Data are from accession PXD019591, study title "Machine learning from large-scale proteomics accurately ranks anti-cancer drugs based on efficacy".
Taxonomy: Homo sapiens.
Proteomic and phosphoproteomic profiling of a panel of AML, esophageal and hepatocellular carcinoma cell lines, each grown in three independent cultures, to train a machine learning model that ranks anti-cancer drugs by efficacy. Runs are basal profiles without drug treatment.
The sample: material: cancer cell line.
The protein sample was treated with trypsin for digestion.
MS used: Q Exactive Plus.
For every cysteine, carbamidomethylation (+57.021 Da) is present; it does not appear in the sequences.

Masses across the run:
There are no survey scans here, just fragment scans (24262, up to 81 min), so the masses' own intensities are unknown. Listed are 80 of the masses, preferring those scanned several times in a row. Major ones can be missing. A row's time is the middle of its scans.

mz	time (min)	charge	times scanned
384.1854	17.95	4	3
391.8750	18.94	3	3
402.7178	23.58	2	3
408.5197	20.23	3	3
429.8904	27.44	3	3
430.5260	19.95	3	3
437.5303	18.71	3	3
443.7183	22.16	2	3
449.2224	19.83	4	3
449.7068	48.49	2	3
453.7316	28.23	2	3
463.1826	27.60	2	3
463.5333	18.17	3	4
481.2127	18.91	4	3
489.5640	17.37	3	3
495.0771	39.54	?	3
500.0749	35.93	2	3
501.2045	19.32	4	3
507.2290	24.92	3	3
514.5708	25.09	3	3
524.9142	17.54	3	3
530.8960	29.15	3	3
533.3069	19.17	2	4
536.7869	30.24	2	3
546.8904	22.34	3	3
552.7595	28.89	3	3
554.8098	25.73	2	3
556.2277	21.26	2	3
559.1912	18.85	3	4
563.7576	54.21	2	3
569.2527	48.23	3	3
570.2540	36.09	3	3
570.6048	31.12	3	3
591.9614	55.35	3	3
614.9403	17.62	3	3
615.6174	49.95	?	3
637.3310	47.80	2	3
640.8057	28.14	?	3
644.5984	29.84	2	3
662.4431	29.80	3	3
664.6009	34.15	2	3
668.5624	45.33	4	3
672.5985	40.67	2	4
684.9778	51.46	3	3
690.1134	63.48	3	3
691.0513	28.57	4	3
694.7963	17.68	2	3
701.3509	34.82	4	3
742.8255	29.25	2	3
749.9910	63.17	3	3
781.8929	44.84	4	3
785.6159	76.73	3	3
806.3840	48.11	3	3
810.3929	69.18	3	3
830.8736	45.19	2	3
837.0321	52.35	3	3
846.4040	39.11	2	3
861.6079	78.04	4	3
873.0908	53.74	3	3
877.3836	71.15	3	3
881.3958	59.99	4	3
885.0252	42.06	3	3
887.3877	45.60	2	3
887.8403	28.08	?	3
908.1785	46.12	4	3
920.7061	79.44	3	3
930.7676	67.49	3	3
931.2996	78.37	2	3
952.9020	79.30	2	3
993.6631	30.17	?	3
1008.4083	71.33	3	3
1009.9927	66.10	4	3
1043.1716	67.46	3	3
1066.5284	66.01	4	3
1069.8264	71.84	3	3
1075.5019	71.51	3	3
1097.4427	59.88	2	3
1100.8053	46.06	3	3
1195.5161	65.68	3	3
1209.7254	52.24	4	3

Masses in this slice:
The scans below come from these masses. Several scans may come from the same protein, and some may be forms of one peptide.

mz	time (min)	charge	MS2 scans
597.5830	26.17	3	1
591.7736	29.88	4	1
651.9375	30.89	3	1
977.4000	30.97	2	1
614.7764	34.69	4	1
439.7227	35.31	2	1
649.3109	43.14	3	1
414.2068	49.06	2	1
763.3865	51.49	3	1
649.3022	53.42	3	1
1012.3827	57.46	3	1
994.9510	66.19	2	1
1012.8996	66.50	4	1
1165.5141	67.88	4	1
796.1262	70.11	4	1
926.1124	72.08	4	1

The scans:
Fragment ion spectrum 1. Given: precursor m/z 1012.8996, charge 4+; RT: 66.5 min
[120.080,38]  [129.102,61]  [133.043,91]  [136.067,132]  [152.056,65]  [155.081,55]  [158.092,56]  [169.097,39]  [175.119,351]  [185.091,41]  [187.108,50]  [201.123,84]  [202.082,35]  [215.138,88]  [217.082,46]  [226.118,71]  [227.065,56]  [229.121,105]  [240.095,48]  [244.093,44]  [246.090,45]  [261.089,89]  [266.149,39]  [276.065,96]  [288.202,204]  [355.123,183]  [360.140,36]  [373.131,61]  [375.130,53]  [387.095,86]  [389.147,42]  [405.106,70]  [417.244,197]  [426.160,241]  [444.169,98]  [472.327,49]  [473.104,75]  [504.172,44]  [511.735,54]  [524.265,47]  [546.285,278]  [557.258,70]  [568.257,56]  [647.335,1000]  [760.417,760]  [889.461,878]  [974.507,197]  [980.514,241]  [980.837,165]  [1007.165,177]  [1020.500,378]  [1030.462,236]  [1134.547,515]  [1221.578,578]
Possible identities:
* EDQALSKEEEMET(+79.97)ES(+79.97)DAEVECDLSNMEITEELR - likely, 65%
* EDQALS(+79.97)KEEEMETES(+79.97)DAEVECDLSNMEITEELR - unlikely, 15%
* EDQALS(+79.97)KEEEMET(+79.97)ESDAEVECDLSNMEITEELR - unlikely, 10%
Source protein: Gem-associated protein 8 (GEMIN8, Q9NWZ8)
Fragment matches for the leading candidate:
133.043,imm. C(cam)
158.092,y1-17
175.119,y1
201.123,LS internal
202.082,SN internal
215.138,IT internal
217.082,a2
227.065,b2-18
244.093,DQ internal
246.090,NM internal
261.089,EM internal
276.065,CD internal
288.202,y2
355.123,b3-18
360.140,TEE internal
373.131,b3
375.130,NME internal
387.095,ECD-18 internal
389.147,VEC internal
405.106,ECD internal
417.244,y3
426.160,b4-18
444.169,b4
504.172,VECD internal
546.285,y4
557.258,b5
647.335,y5
760.417,y6
889.461,y7
1020.500,y8
1030.462,b9
1134.547,y9
1221.578,y10

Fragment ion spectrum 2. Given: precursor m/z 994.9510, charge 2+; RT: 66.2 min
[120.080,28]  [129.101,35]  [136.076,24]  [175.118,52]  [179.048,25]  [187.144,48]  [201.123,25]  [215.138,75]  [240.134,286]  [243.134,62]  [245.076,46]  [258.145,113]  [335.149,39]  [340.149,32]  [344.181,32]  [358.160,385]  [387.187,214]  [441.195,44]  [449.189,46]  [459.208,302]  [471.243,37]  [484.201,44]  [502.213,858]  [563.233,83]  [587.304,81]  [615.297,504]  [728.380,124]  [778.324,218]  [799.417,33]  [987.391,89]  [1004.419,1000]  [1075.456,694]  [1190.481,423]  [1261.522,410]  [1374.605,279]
Possible identities:
* (+43.01)-TLEDILADAPESQNNCR - probable, 90%
Source protein: Stimulator of interferon genes protein (STING1, Q86WV6)
Fragment matches:
175.118,y1
215.138,LE-28 internal
240.134,b2-18
243.134,LE internal
245.076,ED internal
258.145,b2
335.149,y2
340.149,LED-18 internal
358.160,LED internal
387.187,b3
449.189,y3
471.243,LEDI internal
484.201,b4-18
502.213,b4
563.233,y4
587.304,a5
615.297,b5
728.380,b6
778.324,y6
799.417,b7
987.391,y8-17
1004.419,y8
1075.456,y9
1190.481,y10
1261.522,y11
1374.605,y12

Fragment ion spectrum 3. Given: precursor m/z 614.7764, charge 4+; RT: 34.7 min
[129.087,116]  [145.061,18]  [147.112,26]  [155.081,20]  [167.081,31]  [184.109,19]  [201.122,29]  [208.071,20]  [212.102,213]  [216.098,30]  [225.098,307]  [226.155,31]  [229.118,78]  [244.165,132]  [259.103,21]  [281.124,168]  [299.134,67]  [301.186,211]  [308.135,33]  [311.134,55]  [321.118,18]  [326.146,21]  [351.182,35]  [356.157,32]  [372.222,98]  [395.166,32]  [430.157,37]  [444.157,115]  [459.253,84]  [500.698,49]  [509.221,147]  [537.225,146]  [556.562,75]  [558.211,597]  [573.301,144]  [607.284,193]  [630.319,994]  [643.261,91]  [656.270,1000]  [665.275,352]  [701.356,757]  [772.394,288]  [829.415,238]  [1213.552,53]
Possible identities:
* SHTS(+79.97)EGAHLDITPNSGAAGNSAGPK - probable, 90%
* SHT(+79.97)SEGAHLDITPNSGAAGNSAGPK - unlikely, 5%
Source protein: Protein NDRG1 (NDRG1, Q92597)
Fragment matches for the leading candidate:
145.061,SG internal
147.112,y1
155.081,GP internal
184.109,PN-28 internal
201.122,LD-28 internal
212.102,PN internal
216.098,SGA internal
225.098,b2
226.155,y2-18
229.118,LD internal
244.165,y2
259.103,NSG internal
281.124,PNS-18 internal
299.134,PNS internal
301.186,y3
308.135,b3-18
326.146,b3
351.182,y8(2+)
356.157,PNSG internal
372.222,y4
395.166,b4-98
444.157,b8(2+)
459.253,y5
500.698,b9(2+)
509.221,b10-98(2+)
558.211,b10(2+)
573.301,y6
630.319,y7
656.270,b12-18(2+)
665.275,b12(2+)
701.356,y8
772.394,y9
829.415,y10

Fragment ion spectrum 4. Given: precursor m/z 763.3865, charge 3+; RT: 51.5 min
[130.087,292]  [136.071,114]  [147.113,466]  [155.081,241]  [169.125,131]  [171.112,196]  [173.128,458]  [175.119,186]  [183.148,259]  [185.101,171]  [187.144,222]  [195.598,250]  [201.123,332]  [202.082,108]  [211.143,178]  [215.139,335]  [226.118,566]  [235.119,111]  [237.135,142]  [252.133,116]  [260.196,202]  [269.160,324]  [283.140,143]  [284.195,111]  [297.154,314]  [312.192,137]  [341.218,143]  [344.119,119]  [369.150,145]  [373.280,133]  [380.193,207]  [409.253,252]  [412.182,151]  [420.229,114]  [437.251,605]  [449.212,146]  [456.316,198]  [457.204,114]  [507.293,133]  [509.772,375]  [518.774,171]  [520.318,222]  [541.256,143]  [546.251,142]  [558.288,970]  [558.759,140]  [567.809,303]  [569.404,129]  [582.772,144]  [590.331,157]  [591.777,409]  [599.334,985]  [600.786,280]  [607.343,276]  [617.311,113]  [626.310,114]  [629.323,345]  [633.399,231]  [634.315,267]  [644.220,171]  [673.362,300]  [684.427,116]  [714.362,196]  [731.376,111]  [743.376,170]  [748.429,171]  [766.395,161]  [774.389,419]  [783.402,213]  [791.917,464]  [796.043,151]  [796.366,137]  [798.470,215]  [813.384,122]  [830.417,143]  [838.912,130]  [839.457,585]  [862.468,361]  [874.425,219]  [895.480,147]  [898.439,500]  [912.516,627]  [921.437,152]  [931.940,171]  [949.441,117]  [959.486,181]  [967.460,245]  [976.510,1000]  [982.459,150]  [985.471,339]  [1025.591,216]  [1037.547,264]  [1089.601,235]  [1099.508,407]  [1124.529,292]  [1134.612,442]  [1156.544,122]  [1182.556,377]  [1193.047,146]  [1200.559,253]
Possible identities:
* GPAAPLTPGPQS(+79.97)PPTPLAPGQEK - probable, 85%
* none of these - unlikely, 15%
Source protein: Deformed epidermal autoregulatory factor 1 homolog (DEAF1, O75398)
Fragment matches:
130.087,y1-17
147.113,y1
155.081,b2
226.118,b3
252.133,PGP internal
269.160,a4
283.140,GPQ internal
297.154,b4
312.192,PLT internal
380.193,PGPQ internal
412.182,PGQE internal
420.229,y8(2+)
507.293,b6
541.256,y5-17
558.288,y5
567.809,y11(2+)
590.331,b7-18
629.323,y6
791.917,y16-98(2+)
839.457,y8
1037.547,y10
1134.612,y11

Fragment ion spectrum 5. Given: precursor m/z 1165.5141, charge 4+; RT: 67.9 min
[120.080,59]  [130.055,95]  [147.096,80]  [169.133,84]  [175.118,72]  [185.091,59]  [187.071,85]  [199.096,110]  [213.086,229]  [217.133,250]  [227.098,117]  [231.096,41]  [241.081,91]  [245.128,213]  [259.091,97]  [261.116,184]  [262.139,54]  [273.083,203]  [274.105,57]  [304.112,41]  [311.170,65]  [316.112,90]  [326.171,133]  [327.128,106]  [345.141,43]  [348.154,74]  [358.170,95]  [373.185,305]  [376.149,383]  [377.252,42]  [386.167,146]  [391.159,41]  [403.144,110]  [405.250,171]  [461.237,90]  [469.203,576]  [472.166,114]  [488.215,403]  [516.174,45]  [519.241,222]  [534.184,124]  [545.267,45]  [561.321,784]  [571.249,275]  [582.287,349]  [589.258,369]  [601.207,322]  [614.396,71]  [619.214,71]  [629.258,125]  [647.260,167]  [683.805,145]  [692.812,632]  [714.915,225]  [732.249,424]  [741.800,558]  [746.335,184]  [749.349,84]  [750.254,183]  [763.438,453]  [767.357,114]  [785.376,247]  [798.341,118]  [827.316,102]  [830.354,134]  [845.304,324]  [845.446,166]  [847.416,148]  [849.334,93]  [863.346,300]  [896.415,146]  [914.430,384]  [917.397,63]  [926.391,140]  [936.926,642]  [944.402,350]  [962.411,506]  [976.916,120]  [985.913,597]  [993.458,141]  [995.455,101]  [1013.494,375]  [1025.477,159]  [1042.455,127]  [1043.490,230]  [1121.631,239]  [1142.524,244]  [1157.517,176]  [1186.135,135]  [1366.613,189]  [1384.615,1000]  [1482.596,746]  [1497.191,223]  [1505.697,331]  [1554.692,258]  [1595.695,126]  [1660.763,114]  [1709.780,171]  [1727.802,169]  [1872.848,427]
Possible identities:
* SESGEEMLVPFQDTPVEVEQNTELPDYLPEDES(+79.97)PTKEQDK - probable, 90%
Source protein: Armadillo repeat-containing protein 1 (ARMC1, Q9NVT9)
Fragment matches:
120.080,imm. F
185.091,PD-28 internal
187.071,GE internal
213.086,PD internal
217.133,PF-28 internal
231.096,TE internal
241.081,EE-18 internal
245.128,PF internal
259.091,EE internal
262.139,y2
274.105,ESG internal
304.112,b3
316.112,GEE internal
326.171,PVE internal
327.128,QDT-18 internal
345.141,QDT internal
373.185,PFQ internal
376.149,PDY internal
391.159,FQD internal
403.144,ESGE internal
472.166,b5-18
488.215,PFQD internal
519.241,y4
571.249,y9(2+)
589.258,PFQDT internal
601.207,b6-18
619.214,b6
692.812,y12-98(2+)
732.249,b7-18
741.800,y12(2+)
749.349,y13-98(2+)
750.254,b7
798.341,y13(2+)
845.446,y7
863.346,b8
936.926,y16-98(2+)
944.402,b9-18
962.411,b9
976.916,y16-18(2+)
985.913,y16(2+)
993.458,y17-98(2+)
1042.455,y17(2+)
1043.490,y9-98
1157.517,y19(2+)
1384.615,y12-98
1482.596,y12
1595.695,y13
1660.763,y14-98
1872.848,y16-98

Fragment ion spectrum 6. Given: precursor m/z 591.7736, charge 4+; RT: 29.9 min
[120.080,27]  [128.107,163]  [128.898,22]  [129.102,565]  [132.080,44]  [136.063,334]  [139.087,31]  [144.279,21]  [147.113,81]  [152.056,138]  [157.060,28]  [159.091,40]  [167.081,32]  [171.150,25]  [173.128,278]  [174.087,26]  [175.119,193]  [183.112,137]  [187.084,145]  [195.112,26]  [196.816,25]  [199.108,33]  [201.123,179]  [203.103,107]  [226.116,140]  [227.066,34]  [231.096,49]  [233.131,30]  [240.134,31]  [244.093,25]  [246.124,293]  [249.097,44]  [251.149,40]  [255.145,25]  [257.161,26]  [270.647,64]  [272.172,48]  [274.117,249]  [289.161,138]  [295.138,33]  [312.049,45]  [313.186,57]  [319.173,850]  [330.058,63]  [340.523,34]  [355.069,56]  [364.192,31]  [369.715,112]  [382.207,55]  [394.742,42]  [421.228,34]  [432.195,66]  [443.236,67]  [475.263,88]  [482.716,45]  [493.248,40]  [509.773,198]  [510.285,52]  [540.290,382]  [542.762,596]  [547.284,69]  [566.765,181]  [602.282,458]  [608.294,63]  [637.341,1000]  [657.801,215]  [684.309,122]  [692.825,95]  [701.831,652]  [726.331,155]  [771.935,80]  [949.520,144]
Possible identities:
* VTENGGS(+79.97)PQGIKS(+79.97)PSKPPGPNR - probable, 85%
* none of these - unlikely, 15%
Source protein: Ras-responsive element-binding protein 1 (RREB1, Q92766)
Fragment matches:
173.128,a2
175.119,y1
183.112,b2-18
201.123,b2
270.647,y5(2+)
289.161,y2
313.186,PSK internal
319.173,y6(2+)
443.236,y4
475.263,y9(2+)
509.773,y10-98(2+)
540.290,y5
547.284,y15(3+)
637.341,y6
949.520,y9

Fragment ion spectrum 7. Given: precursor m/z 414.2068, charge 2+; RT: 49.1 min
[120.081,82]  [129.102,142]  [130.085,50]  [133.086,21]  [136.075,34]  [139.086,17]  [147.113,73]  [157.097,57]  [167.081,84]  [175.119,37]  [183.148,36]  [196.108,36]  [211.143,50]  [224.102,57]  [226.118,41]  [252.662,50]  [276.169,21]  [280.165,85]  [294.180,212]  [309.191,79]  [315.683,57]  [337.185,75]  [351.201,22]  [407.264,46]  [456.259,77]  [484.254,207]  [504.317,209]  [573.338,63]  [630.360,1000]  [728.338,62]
Possible identities:
* VGS(+79.97)PLFK - confident, 99%
Source protein: PHD finger protein 3 (PHF3, Q92576)
Fragment matches:
120.081,imm. F
129.102,a2
130.085,y1-17
139.086,b2-18
147.113,y1
157.097,b2
183.148,PL-28 internal
211.143,PL internal
226.118,b3-98
252.662,y4(2+)
276.169,y2-18
294.180,y2
315.683,y6-98(2+)
407.264,y3
504.317,y4
573.338,y5-98
630.360,y6-98
728.338,y6

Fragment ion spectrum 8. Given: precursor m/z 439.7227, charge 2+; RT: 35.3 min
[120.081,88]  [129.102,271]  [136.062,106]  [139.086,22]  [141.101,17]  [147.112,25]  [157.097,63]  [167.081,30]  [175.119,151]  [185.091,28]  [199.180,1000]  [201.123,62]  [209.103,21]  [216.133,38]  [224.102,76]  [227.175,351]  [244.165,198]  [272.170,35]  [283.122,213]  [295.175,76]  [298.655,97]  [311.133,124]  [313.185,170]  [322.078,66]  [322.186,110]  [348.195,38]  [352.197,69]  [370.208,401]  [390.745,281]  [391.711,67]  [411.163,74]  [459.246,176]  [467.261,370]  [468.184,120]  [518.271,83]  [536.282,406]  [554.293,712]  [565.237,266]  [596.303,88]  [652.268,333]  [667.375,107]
Possible identities:
* LLSPGS(+79.97)PK - confident, 99%
Source protein: Akirin-1 (AKIRIN1, Q9H9L7)
Fragment matches:
129.102,y1-18
147.112,y1
157.097,SP-28 internal
167.081,SP-18 internal
185.091,SP internal
199.180,a2
201.123,LS internal
227.175,b2
244.165,y2
283.122,y5(2+)
313.185,y3-98
322.078,PGS(+79.97) internal
370.208,y4-98
411.163,y3
467.261,y5-98
468.184,y4
554.293,y6-98
565.237,y5
652.268,y6
667.375,y7-98

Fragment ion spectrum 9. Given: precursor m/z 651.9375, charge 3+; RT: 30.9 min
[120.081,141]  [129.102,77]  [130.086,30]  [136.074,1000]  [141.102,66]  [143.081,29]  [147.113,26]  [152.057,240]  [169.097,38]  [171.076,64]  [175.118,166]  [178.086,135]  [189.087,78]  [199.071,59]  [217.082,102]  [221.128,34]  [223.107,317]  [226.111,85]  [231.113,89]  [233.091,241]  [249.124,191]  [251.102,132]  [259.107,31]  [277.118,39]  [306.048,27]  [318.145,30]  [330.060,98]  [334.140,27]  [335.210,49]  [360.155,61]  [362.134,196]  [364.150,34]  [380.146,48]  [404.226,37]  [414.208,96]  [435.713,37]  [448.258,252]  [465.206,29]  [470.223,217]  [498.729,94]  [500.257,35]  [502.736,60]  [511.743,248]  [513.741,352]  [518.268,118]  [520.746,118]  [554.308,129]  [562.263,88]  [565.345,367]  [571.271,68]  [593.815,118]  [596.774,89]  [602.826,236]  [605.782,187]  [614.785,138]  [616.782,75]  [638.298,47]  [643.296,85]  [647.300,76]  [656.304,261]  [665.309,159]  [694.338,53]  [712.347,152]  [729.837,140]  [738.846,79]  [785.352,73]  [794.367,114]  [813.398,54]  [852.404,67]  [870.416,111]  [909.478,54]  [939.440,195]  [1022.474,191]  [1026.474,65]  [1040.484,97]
Possible identities:
* YSEFTSTTS(+79.97)GTGHNQTR - confident, 98%
Source protein: Adhesion G protein-coupled receptor E5 (ADGRE5, P48960)
Fragment matches:
120.081,imm. F
136.074,imm. Y
171.076,TS-18 internal
175.118,y1
189.087,TS internal
199.071,SE-18 internal
217.082,SE internal
221.128,FT-28 internal
223.107,a2
231.113,FT-18 internal
233.091,b2-18
249.124,FT internal
251.102,b2
259.107,EF-18 internal
277.118,EF internal
362.134,b3-18
364.150,SEF internal
380.146,b3
404.226,y3
435.713,y8(2+)
470.223,y9-98(2+)
500.257,y4-18
518.268,y4
520.746,y10-98(2+)
571.271,y11-98(2+)
614.785,y12-98(2+)
638.298,y5-17
665.309,y13-98(2+)
694.338,y6-18
712.347,y6
738.846,y14-98(2+)
813.398,y7
852.404,y8-18
870.416,y8
939.440,y9-98
1040.484,y10-98

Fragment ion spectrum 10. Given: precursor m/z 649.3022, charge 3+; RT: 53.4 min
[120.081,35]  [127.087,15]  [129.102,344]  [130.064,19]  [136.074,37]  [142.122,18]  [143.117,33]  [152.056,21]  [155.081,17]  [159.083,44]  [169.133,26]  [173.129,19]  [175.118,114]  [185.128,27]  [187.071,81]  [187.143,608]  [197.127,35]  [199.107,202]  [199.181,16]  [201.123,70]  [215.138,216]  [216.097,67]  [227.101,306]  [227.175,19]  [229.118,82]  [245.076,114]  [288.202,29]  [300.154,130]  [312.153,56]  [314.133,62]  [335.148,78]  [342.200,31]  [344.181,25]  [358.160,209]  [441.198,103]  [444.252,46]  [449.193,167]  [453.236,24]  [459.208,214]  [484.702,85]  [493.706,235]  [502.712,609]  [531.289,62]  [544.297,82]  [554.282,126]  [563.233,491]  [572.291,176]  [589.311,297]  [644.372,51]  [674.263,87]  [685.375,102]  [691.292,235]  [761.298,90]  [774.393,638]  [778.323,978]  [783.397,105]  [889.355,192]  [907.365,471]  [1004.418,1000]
Compared with scan 2, the neutral mass is about 43.00 Da lighter. Recurring here: that scan's y1, y2, y3, y4, y6 and y8. Moved by the same mass: that scan's b2 to 215.138, b3 to 344.181, b4 to 459.208, b5 to 572.291, b6 to 685.375.
Possible identities:
* TLEDILADAPESQNNCR - confident, 99%
Source protein: Stimulator of interferon genes protein (STING1, Q86WV6)
Fragment matches:
175.118,y1
185.128,LA internal
187.071,AD internal
187.143,a2
197.127,b2-18
199.107,PE-28 internal
199.181,IL-28 internal
201.123,DI-28 internal
215.138,b2
216.097,SQ internal
227.101,PE internal
227.175,IL internal
229.118,DI internal
245.076,ED internal
300.154,LAD internal
314.133,PES internal
335.148,y2
342.200,DIL internal
344.181,b3
358.160,LED internal
441.198,b4-18
449.193,y3
459.208,b4
493.706,y8-18(2+)
502.712,y8(2+)
544.297,a5
554.282,b5-18
563.233,y4
572.291,b5
674.263,y5-17
685.375,b6
691.292,y5
761.298,y6-17
778.323,y6
889.355,y7-18
907.365,y7
1004.418,y8

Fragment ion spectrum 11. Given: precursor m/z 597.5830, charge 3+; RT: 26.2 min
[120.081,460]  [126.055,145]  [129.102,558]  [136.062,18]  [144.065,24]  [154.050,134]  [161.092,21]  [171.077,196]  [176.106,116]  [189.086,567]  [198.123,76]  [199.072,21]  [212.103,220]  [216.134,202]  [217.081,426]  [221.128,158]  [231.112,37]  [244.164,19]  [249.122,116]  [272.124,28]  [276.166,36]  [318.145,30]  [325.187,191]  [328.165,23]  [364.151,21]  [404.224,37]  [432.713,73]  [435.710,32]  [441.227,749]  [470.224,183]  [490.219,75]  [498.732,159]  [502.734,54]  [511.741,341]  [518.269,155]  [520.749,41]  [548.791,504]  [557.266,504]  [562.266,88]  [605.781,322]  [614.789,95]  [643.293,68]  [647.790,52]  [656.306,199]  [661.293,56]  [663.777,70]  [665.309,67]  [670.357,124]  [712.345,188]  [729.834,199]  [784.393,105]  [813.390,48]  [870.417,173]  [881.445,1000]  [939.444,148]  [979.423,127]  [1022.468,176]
Relative to scan 9, the neutral mass is about 163.06 Da lighter. Recurring here: that scan's y3, y4, y6, y7, y8 and y8(2+). Shifted by that mass: scan 9's b3 to 217.081 (b2 here).
Possible identities:
* SEFTSTTS(+79.97)GTGHNQTR - confident, 98%
Source protein: Adhesion G protein-coupled receptor E5 (ADGRE5, P48960)
Fragment matches:
120.081,imm. F
189.086,a2
199.072,b2-18
217.081,b2
276.166,y2
328.165,y5(2+)
364.151,b3
404.224,y3
435.710,y8(2+)
470.224,y9-98(2+)
518.269,y4
520.749,y10-98(2+)
614.789,y12-98(2+)
663.777,y12(2+)
665.309,y13-98(2+)
712.345,y6
813.390,y7
870.417,y8
939.444,y9-98

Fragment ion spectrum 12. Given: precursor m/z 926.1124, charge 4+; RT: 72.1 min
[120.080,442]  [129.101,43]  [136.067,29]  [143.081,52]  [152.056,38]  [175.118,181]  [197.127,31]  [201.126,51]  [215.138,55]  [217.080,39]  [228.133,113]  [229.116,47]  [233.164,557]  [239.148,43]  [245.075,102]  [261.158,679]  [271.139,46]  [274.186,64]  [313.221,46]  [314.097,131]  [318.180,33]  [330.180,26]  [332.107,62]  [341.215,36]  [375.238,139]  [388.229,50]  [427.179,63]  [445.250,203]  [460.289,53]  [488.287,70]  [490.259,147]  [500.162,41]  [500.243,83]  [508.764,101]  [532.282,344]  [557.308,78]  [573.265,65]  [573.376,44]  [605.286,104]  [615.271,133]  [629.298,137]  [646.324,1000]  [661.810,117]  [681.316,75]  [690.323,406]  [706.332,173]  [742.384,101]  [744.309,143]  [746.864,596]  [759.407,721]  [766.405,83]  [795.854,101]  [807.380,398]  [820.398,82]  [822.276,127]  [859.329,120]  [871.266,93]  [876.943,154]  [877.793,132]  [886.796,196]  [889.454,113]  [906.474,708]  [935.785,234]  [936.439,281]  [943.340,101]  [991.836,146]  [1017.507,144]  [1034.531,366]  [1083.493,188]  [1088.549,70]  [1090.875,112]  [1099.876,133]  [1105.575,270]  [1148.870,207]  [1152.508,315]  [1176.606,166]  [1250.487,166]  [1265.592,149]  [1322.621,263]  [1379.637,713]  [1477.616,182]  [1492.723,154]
Possible identities:
* VREDDEDS(+79.97)DDDGS(+79.97)DEEIDESLAAQFLNSGNVR - probable, 95%
Source protein: E3 ubiquitin-protein ligase TRIP12 (TRIP12, Q14669)
Fragment matches:
120.080,b2-17(2+)
143.081,AA internal
175.118,y1
217.080,ES internal
228.133,LN internal
229.116,ID internal
233.164,FL-28 internal
239.148,b2-17
245.075,ED internal
261.158,FL internal
271.139,AAQ internal
274.186,y2
314.097,DES-18 internal
332.107,DES internal
388.229,y3
445.250,y4
500.243,b4
508.764,y9-18(2+)
532.282,y5
615.271,b5
629.298,y6-17
646.324,y6
742.384,y7-17
744.309,b6
759.407,y7
871.266,b15-98(2+)
889.454,y8-17
906.474,y8
935.785,b16-98(2+)
1017.507,y9-17
1034.531,y9
1088.549,y10-17
1105.575,y10
1176.606,y11

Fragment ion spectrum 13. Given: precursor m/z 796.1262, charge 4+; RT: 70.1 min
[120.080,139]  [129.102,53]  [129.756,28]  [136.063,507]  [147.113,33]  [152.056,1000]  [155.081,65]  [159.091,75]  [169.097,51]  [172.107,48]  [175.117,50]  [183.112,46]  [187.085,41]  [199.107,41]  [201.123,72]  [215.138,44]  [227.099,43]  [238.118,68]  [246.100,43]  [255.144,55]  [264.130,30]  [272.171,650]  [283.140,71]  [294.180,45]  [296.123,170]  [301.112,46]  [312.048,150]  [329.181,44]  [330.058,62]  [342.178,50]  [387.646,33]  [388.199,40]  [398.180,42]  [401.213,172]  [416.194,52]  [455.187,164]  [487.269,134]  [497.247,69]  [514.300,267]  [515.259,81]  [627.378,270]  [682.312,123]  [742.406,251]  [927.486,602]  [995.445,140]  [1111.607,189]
Possible identities:
* VTAGWPSEPGQGDLNPES(+79.97)PAALGQDLLEPR - likely, 70%
* VTAGWPS(+79.97)EPGQGDLNPESPAALGQDLLEPR - unlikely, 20%
Source protein: Ras-responsive element-binding protein 1 (RREB1, Q92766)
Fragment matches for the leading candidate:
155.081,PG internal
159.091,imm. W
169.097,PA internal
175.117,y1
183.112,b2-18
201.123,b2
255.144,y2-17
272.171,y2
283.140,PGQ internal
301.112,QGD internal
329.181,b4
401.213,y3
416.194,TAGW internal
455.187,PGQGD internal
497.247,b5-18
514.300,y4
515.259,b5
627.378,y5
742.406,y6
927.486,y8
1111.607,y10

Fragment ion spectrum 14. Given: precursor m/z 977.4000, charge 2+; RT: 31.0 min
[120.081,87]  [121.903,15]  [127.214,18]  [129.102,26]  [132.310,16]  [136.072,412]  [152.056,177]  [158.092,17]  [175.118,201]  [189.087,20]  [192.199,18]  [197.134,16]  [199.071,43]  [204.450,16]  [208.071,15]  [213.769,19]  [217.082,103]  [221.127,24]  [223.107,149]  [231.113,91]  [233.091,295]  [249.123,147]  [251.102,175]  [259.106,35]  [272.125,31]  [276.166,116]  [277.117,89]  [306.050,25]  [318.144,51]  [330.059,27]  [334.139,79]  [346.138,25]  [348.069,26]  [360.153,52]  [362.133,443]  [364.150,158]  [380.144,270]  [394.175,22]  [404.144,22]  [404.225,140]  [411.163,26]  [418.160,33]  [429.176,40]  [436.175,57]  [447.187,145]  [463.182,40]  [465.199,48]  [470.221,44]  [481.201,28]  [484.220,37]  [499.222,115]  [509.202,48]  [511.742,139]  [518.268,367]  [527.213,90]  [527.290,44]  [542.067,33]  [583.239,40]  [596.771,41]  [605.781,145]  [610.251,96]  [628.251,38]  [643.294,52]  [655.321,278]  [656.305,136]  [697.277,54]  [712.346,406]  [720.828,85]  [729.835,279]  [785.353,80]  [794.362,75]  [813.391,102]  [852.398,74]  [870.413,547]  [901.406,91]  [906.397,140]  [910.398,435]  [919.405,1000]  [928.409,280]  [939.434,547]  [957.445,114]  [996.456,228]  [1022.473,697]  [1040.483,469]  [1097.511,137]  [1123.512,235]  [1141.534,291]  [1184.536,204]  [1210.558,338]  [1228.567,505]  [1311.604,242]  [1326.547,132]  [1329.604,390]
Same neutral mass as scan 9, in a different charge state and at about the same time. Recurring here: that scan's b2, b3, y1, y3, y4, y6, y7 and y8.
Possible identities:
* YSEFTSTTS(+79.97)GTGHNQTR - confident, 98%
Source protein: Adhesion G protein-coupled receptor E5 (ADGRE5, P48960)
Fragment matches:
120.081,imm. F
158.092,y1-17
175.118,y1
189.087,TS internal
199.071,SE-18 internal
217.082,SE internal
221.127,FT-28 internal
223.107,a2
231.113,FT-18 internal
233.091,b2-18
249.123,FT internal
251.102,b2
259.106,EF-18 internal
276.166,y2
277.117,EF internal
346.138,SEF-18 internal
362.133,b3-18
364.150,SEF internal
380.144,b3
404.225,y3
465.199,SEFT internal
470.221,y9-98(2+)
509.202,b4-18
518.268,y4
527.213,b4
610.251,b5-18
628.251,b5
655.321,y5
697.277,b6-18
712.346,y6
813.391,y7
852.398,y8-18
870.413,y8
928.409,precursor-98(2+)
939.434,y9-98
1040.483,y10-98
1141.534,y11-98
1228.567,y12-98
1326.547,y12
1329.604,y13-98

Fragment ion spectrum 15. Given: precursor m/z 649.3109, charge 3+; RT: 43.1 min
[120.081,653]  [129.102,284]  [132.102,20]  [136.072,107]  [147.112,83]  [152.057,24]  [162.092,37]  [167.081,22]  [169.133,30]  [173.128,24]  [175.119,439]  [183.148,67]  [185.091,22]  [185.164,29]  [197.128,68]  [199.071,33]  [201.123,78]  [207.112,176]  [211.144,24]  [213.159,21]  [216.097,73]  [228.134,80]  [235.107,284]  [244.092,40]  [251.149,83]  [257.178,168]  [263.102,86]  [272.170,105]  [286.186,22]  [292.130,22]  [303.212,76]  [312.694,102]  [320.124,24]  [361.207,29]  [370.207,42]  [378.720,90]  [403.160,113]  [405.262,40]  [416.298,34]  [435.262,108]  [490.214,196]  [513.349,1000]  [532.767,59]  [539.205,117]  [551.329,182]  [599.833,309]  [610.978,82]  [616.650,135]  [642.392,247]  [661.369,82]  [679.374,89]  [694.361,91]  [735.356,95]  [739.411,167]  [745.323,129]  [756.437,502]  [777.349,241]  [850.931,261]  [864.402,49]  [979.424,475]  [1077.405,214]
Possible identities:
* FSFRS(+79.97)QEDLNEPIKR - probable, 90%
* FS(+79.97)FRSQEDLNEPIKR - unlikely, 5%
Source protein: CLIP-associating protein 1 (CLASP1, Q7Z460)
Fragment matches for the leading candidate:
120.081,imm. F
175.119,y1
183.148,PI-28 internal
207.112,a2
211.144,PI internal
216.097,NE-28 internal
228.134,LN internal
235.107,b2
244.092,NE internal
257.178,y4(2+)
286.186,y2-17
303.212,y2
312.694,y5-18(2+)
370.207,y6-17(2+)
378.720,y6(2+)
416.298,y3
435.262,y7(2+)
490.214,b8-98(2+)
513.349,y4
539.205,b8(2+)
616.650,precursor-98(3+)
642.392,y5
735.356,b6-98
739.411,y6-17
756.437,y6
850.931,y14-98(2+)
864.402,b7-98
979.424,b8-98
1077.405,b8

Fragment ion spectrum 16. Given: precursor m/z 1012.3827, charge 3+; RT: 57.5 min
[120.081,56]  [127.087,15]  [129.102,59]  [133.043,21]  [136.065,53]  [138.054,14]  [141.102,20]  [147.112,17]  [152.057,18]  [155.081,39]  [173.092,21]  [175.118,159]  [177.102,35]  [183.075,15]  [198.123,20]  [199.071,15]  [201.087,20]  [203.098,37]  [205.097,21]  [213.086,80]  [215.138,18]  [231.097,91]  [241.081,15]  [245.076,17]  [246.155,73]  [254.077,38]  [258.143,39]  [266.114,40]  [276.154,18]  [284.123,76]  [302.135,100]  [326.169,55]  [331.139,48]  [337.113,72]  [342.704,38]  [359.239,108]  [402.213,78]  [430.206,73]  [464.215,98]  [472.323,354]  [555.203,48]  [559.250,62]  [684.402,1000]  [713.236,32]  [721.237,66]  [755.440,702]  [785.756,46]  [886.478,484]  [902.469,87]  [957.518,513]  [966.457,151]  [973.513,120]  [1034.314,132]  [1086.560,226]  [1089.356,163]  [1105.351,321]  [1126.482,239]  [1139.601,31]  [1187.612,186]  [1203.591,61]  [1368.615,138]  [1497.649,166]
Possible identities: unknown

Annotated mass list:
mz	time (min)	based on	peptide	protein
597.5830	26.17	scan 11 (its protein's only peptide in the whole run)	SEFTSTTS(+79.97)GTGHNQTR	ADGRE5 (rests on one peptide)
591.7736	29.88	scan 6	VTENGGS(+79.97)PQGIKS(+79.97)PSKPPGPNR	RREB1
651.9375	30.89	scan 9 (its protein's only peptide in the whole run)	YSEFTSTTS(+79.97)GTGHNQTR	ADGRE5 (rests on one peptide)
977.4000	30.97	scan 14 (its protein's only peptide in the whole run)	YSEFTSTTS(+79.97)GTGHNQTR	ADGRE5 (rests on one peptide)
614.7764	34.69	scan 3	SHTS(+79.97)EGAHLDITPNSGAAGNSAGPK (site uncertain)	NDRG1
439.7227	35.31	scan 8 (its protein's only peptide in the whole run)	LLSPGS(+79.97)PK	AKIRIN1 (rests on one peptide)
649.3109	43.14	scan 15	FSFRS(+79.97)QEDLNEPIKR (site uncertain)	CLASP1
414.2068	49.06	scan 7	VGS(+79.97)PLFK	PHF3
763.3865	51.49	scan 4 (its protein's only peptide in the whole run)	GPAAPLTPGPQS(+79.97)PPTPLAPGQEK	DEAF1 (rests on one peptide)
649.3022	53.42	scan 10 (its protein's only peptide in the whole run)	TLEDILADAPESQNNCR	STING1 (rests on one peptide)
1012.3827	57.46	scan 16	unknown	-
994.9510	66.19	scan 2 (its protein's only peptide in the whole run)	(+43.01)-TLEDILADAPESQNNCR	STING1 (rests on one peptide)
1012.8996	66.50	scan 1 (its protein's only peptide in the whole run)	EDQALSKEEEMET(+79.97)ES(+79.97)DAEVECDLSNMEITEELR (site uncertain)	GEMIN8 (rests on one peptide)
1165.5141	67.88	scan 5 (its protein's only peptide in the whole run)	SESGEEMLVPFQDTPVEVEQNTELPDYLPEDES(+79.97)PTKEQDK	ARMC1 (rests on one peptide)
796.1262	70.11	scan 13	VTAGWPSEPGQGDLNPES(+79.97)PAALGQDLLEPR (site uncertain)	RREB1
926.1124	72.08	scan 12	VREDDEDS(+79.97)DDDGS(+79.97)DEEIDESLAAQFLNSGNVR	TRIP12

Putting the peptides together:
- Scans 6 and 13: 2 peptides of Ras-responsive element-binding protein 1 (RREB1, Q92766). These scans cover residues 30-51 and 1636-1665 of its 1687 residues.
- Scans 9, 11 and 14: 2 peptides of Adhesion G protein-coupled receptor E5 (ADGRE5, P48960). These scans cover residues 810-826 of its 835 residues.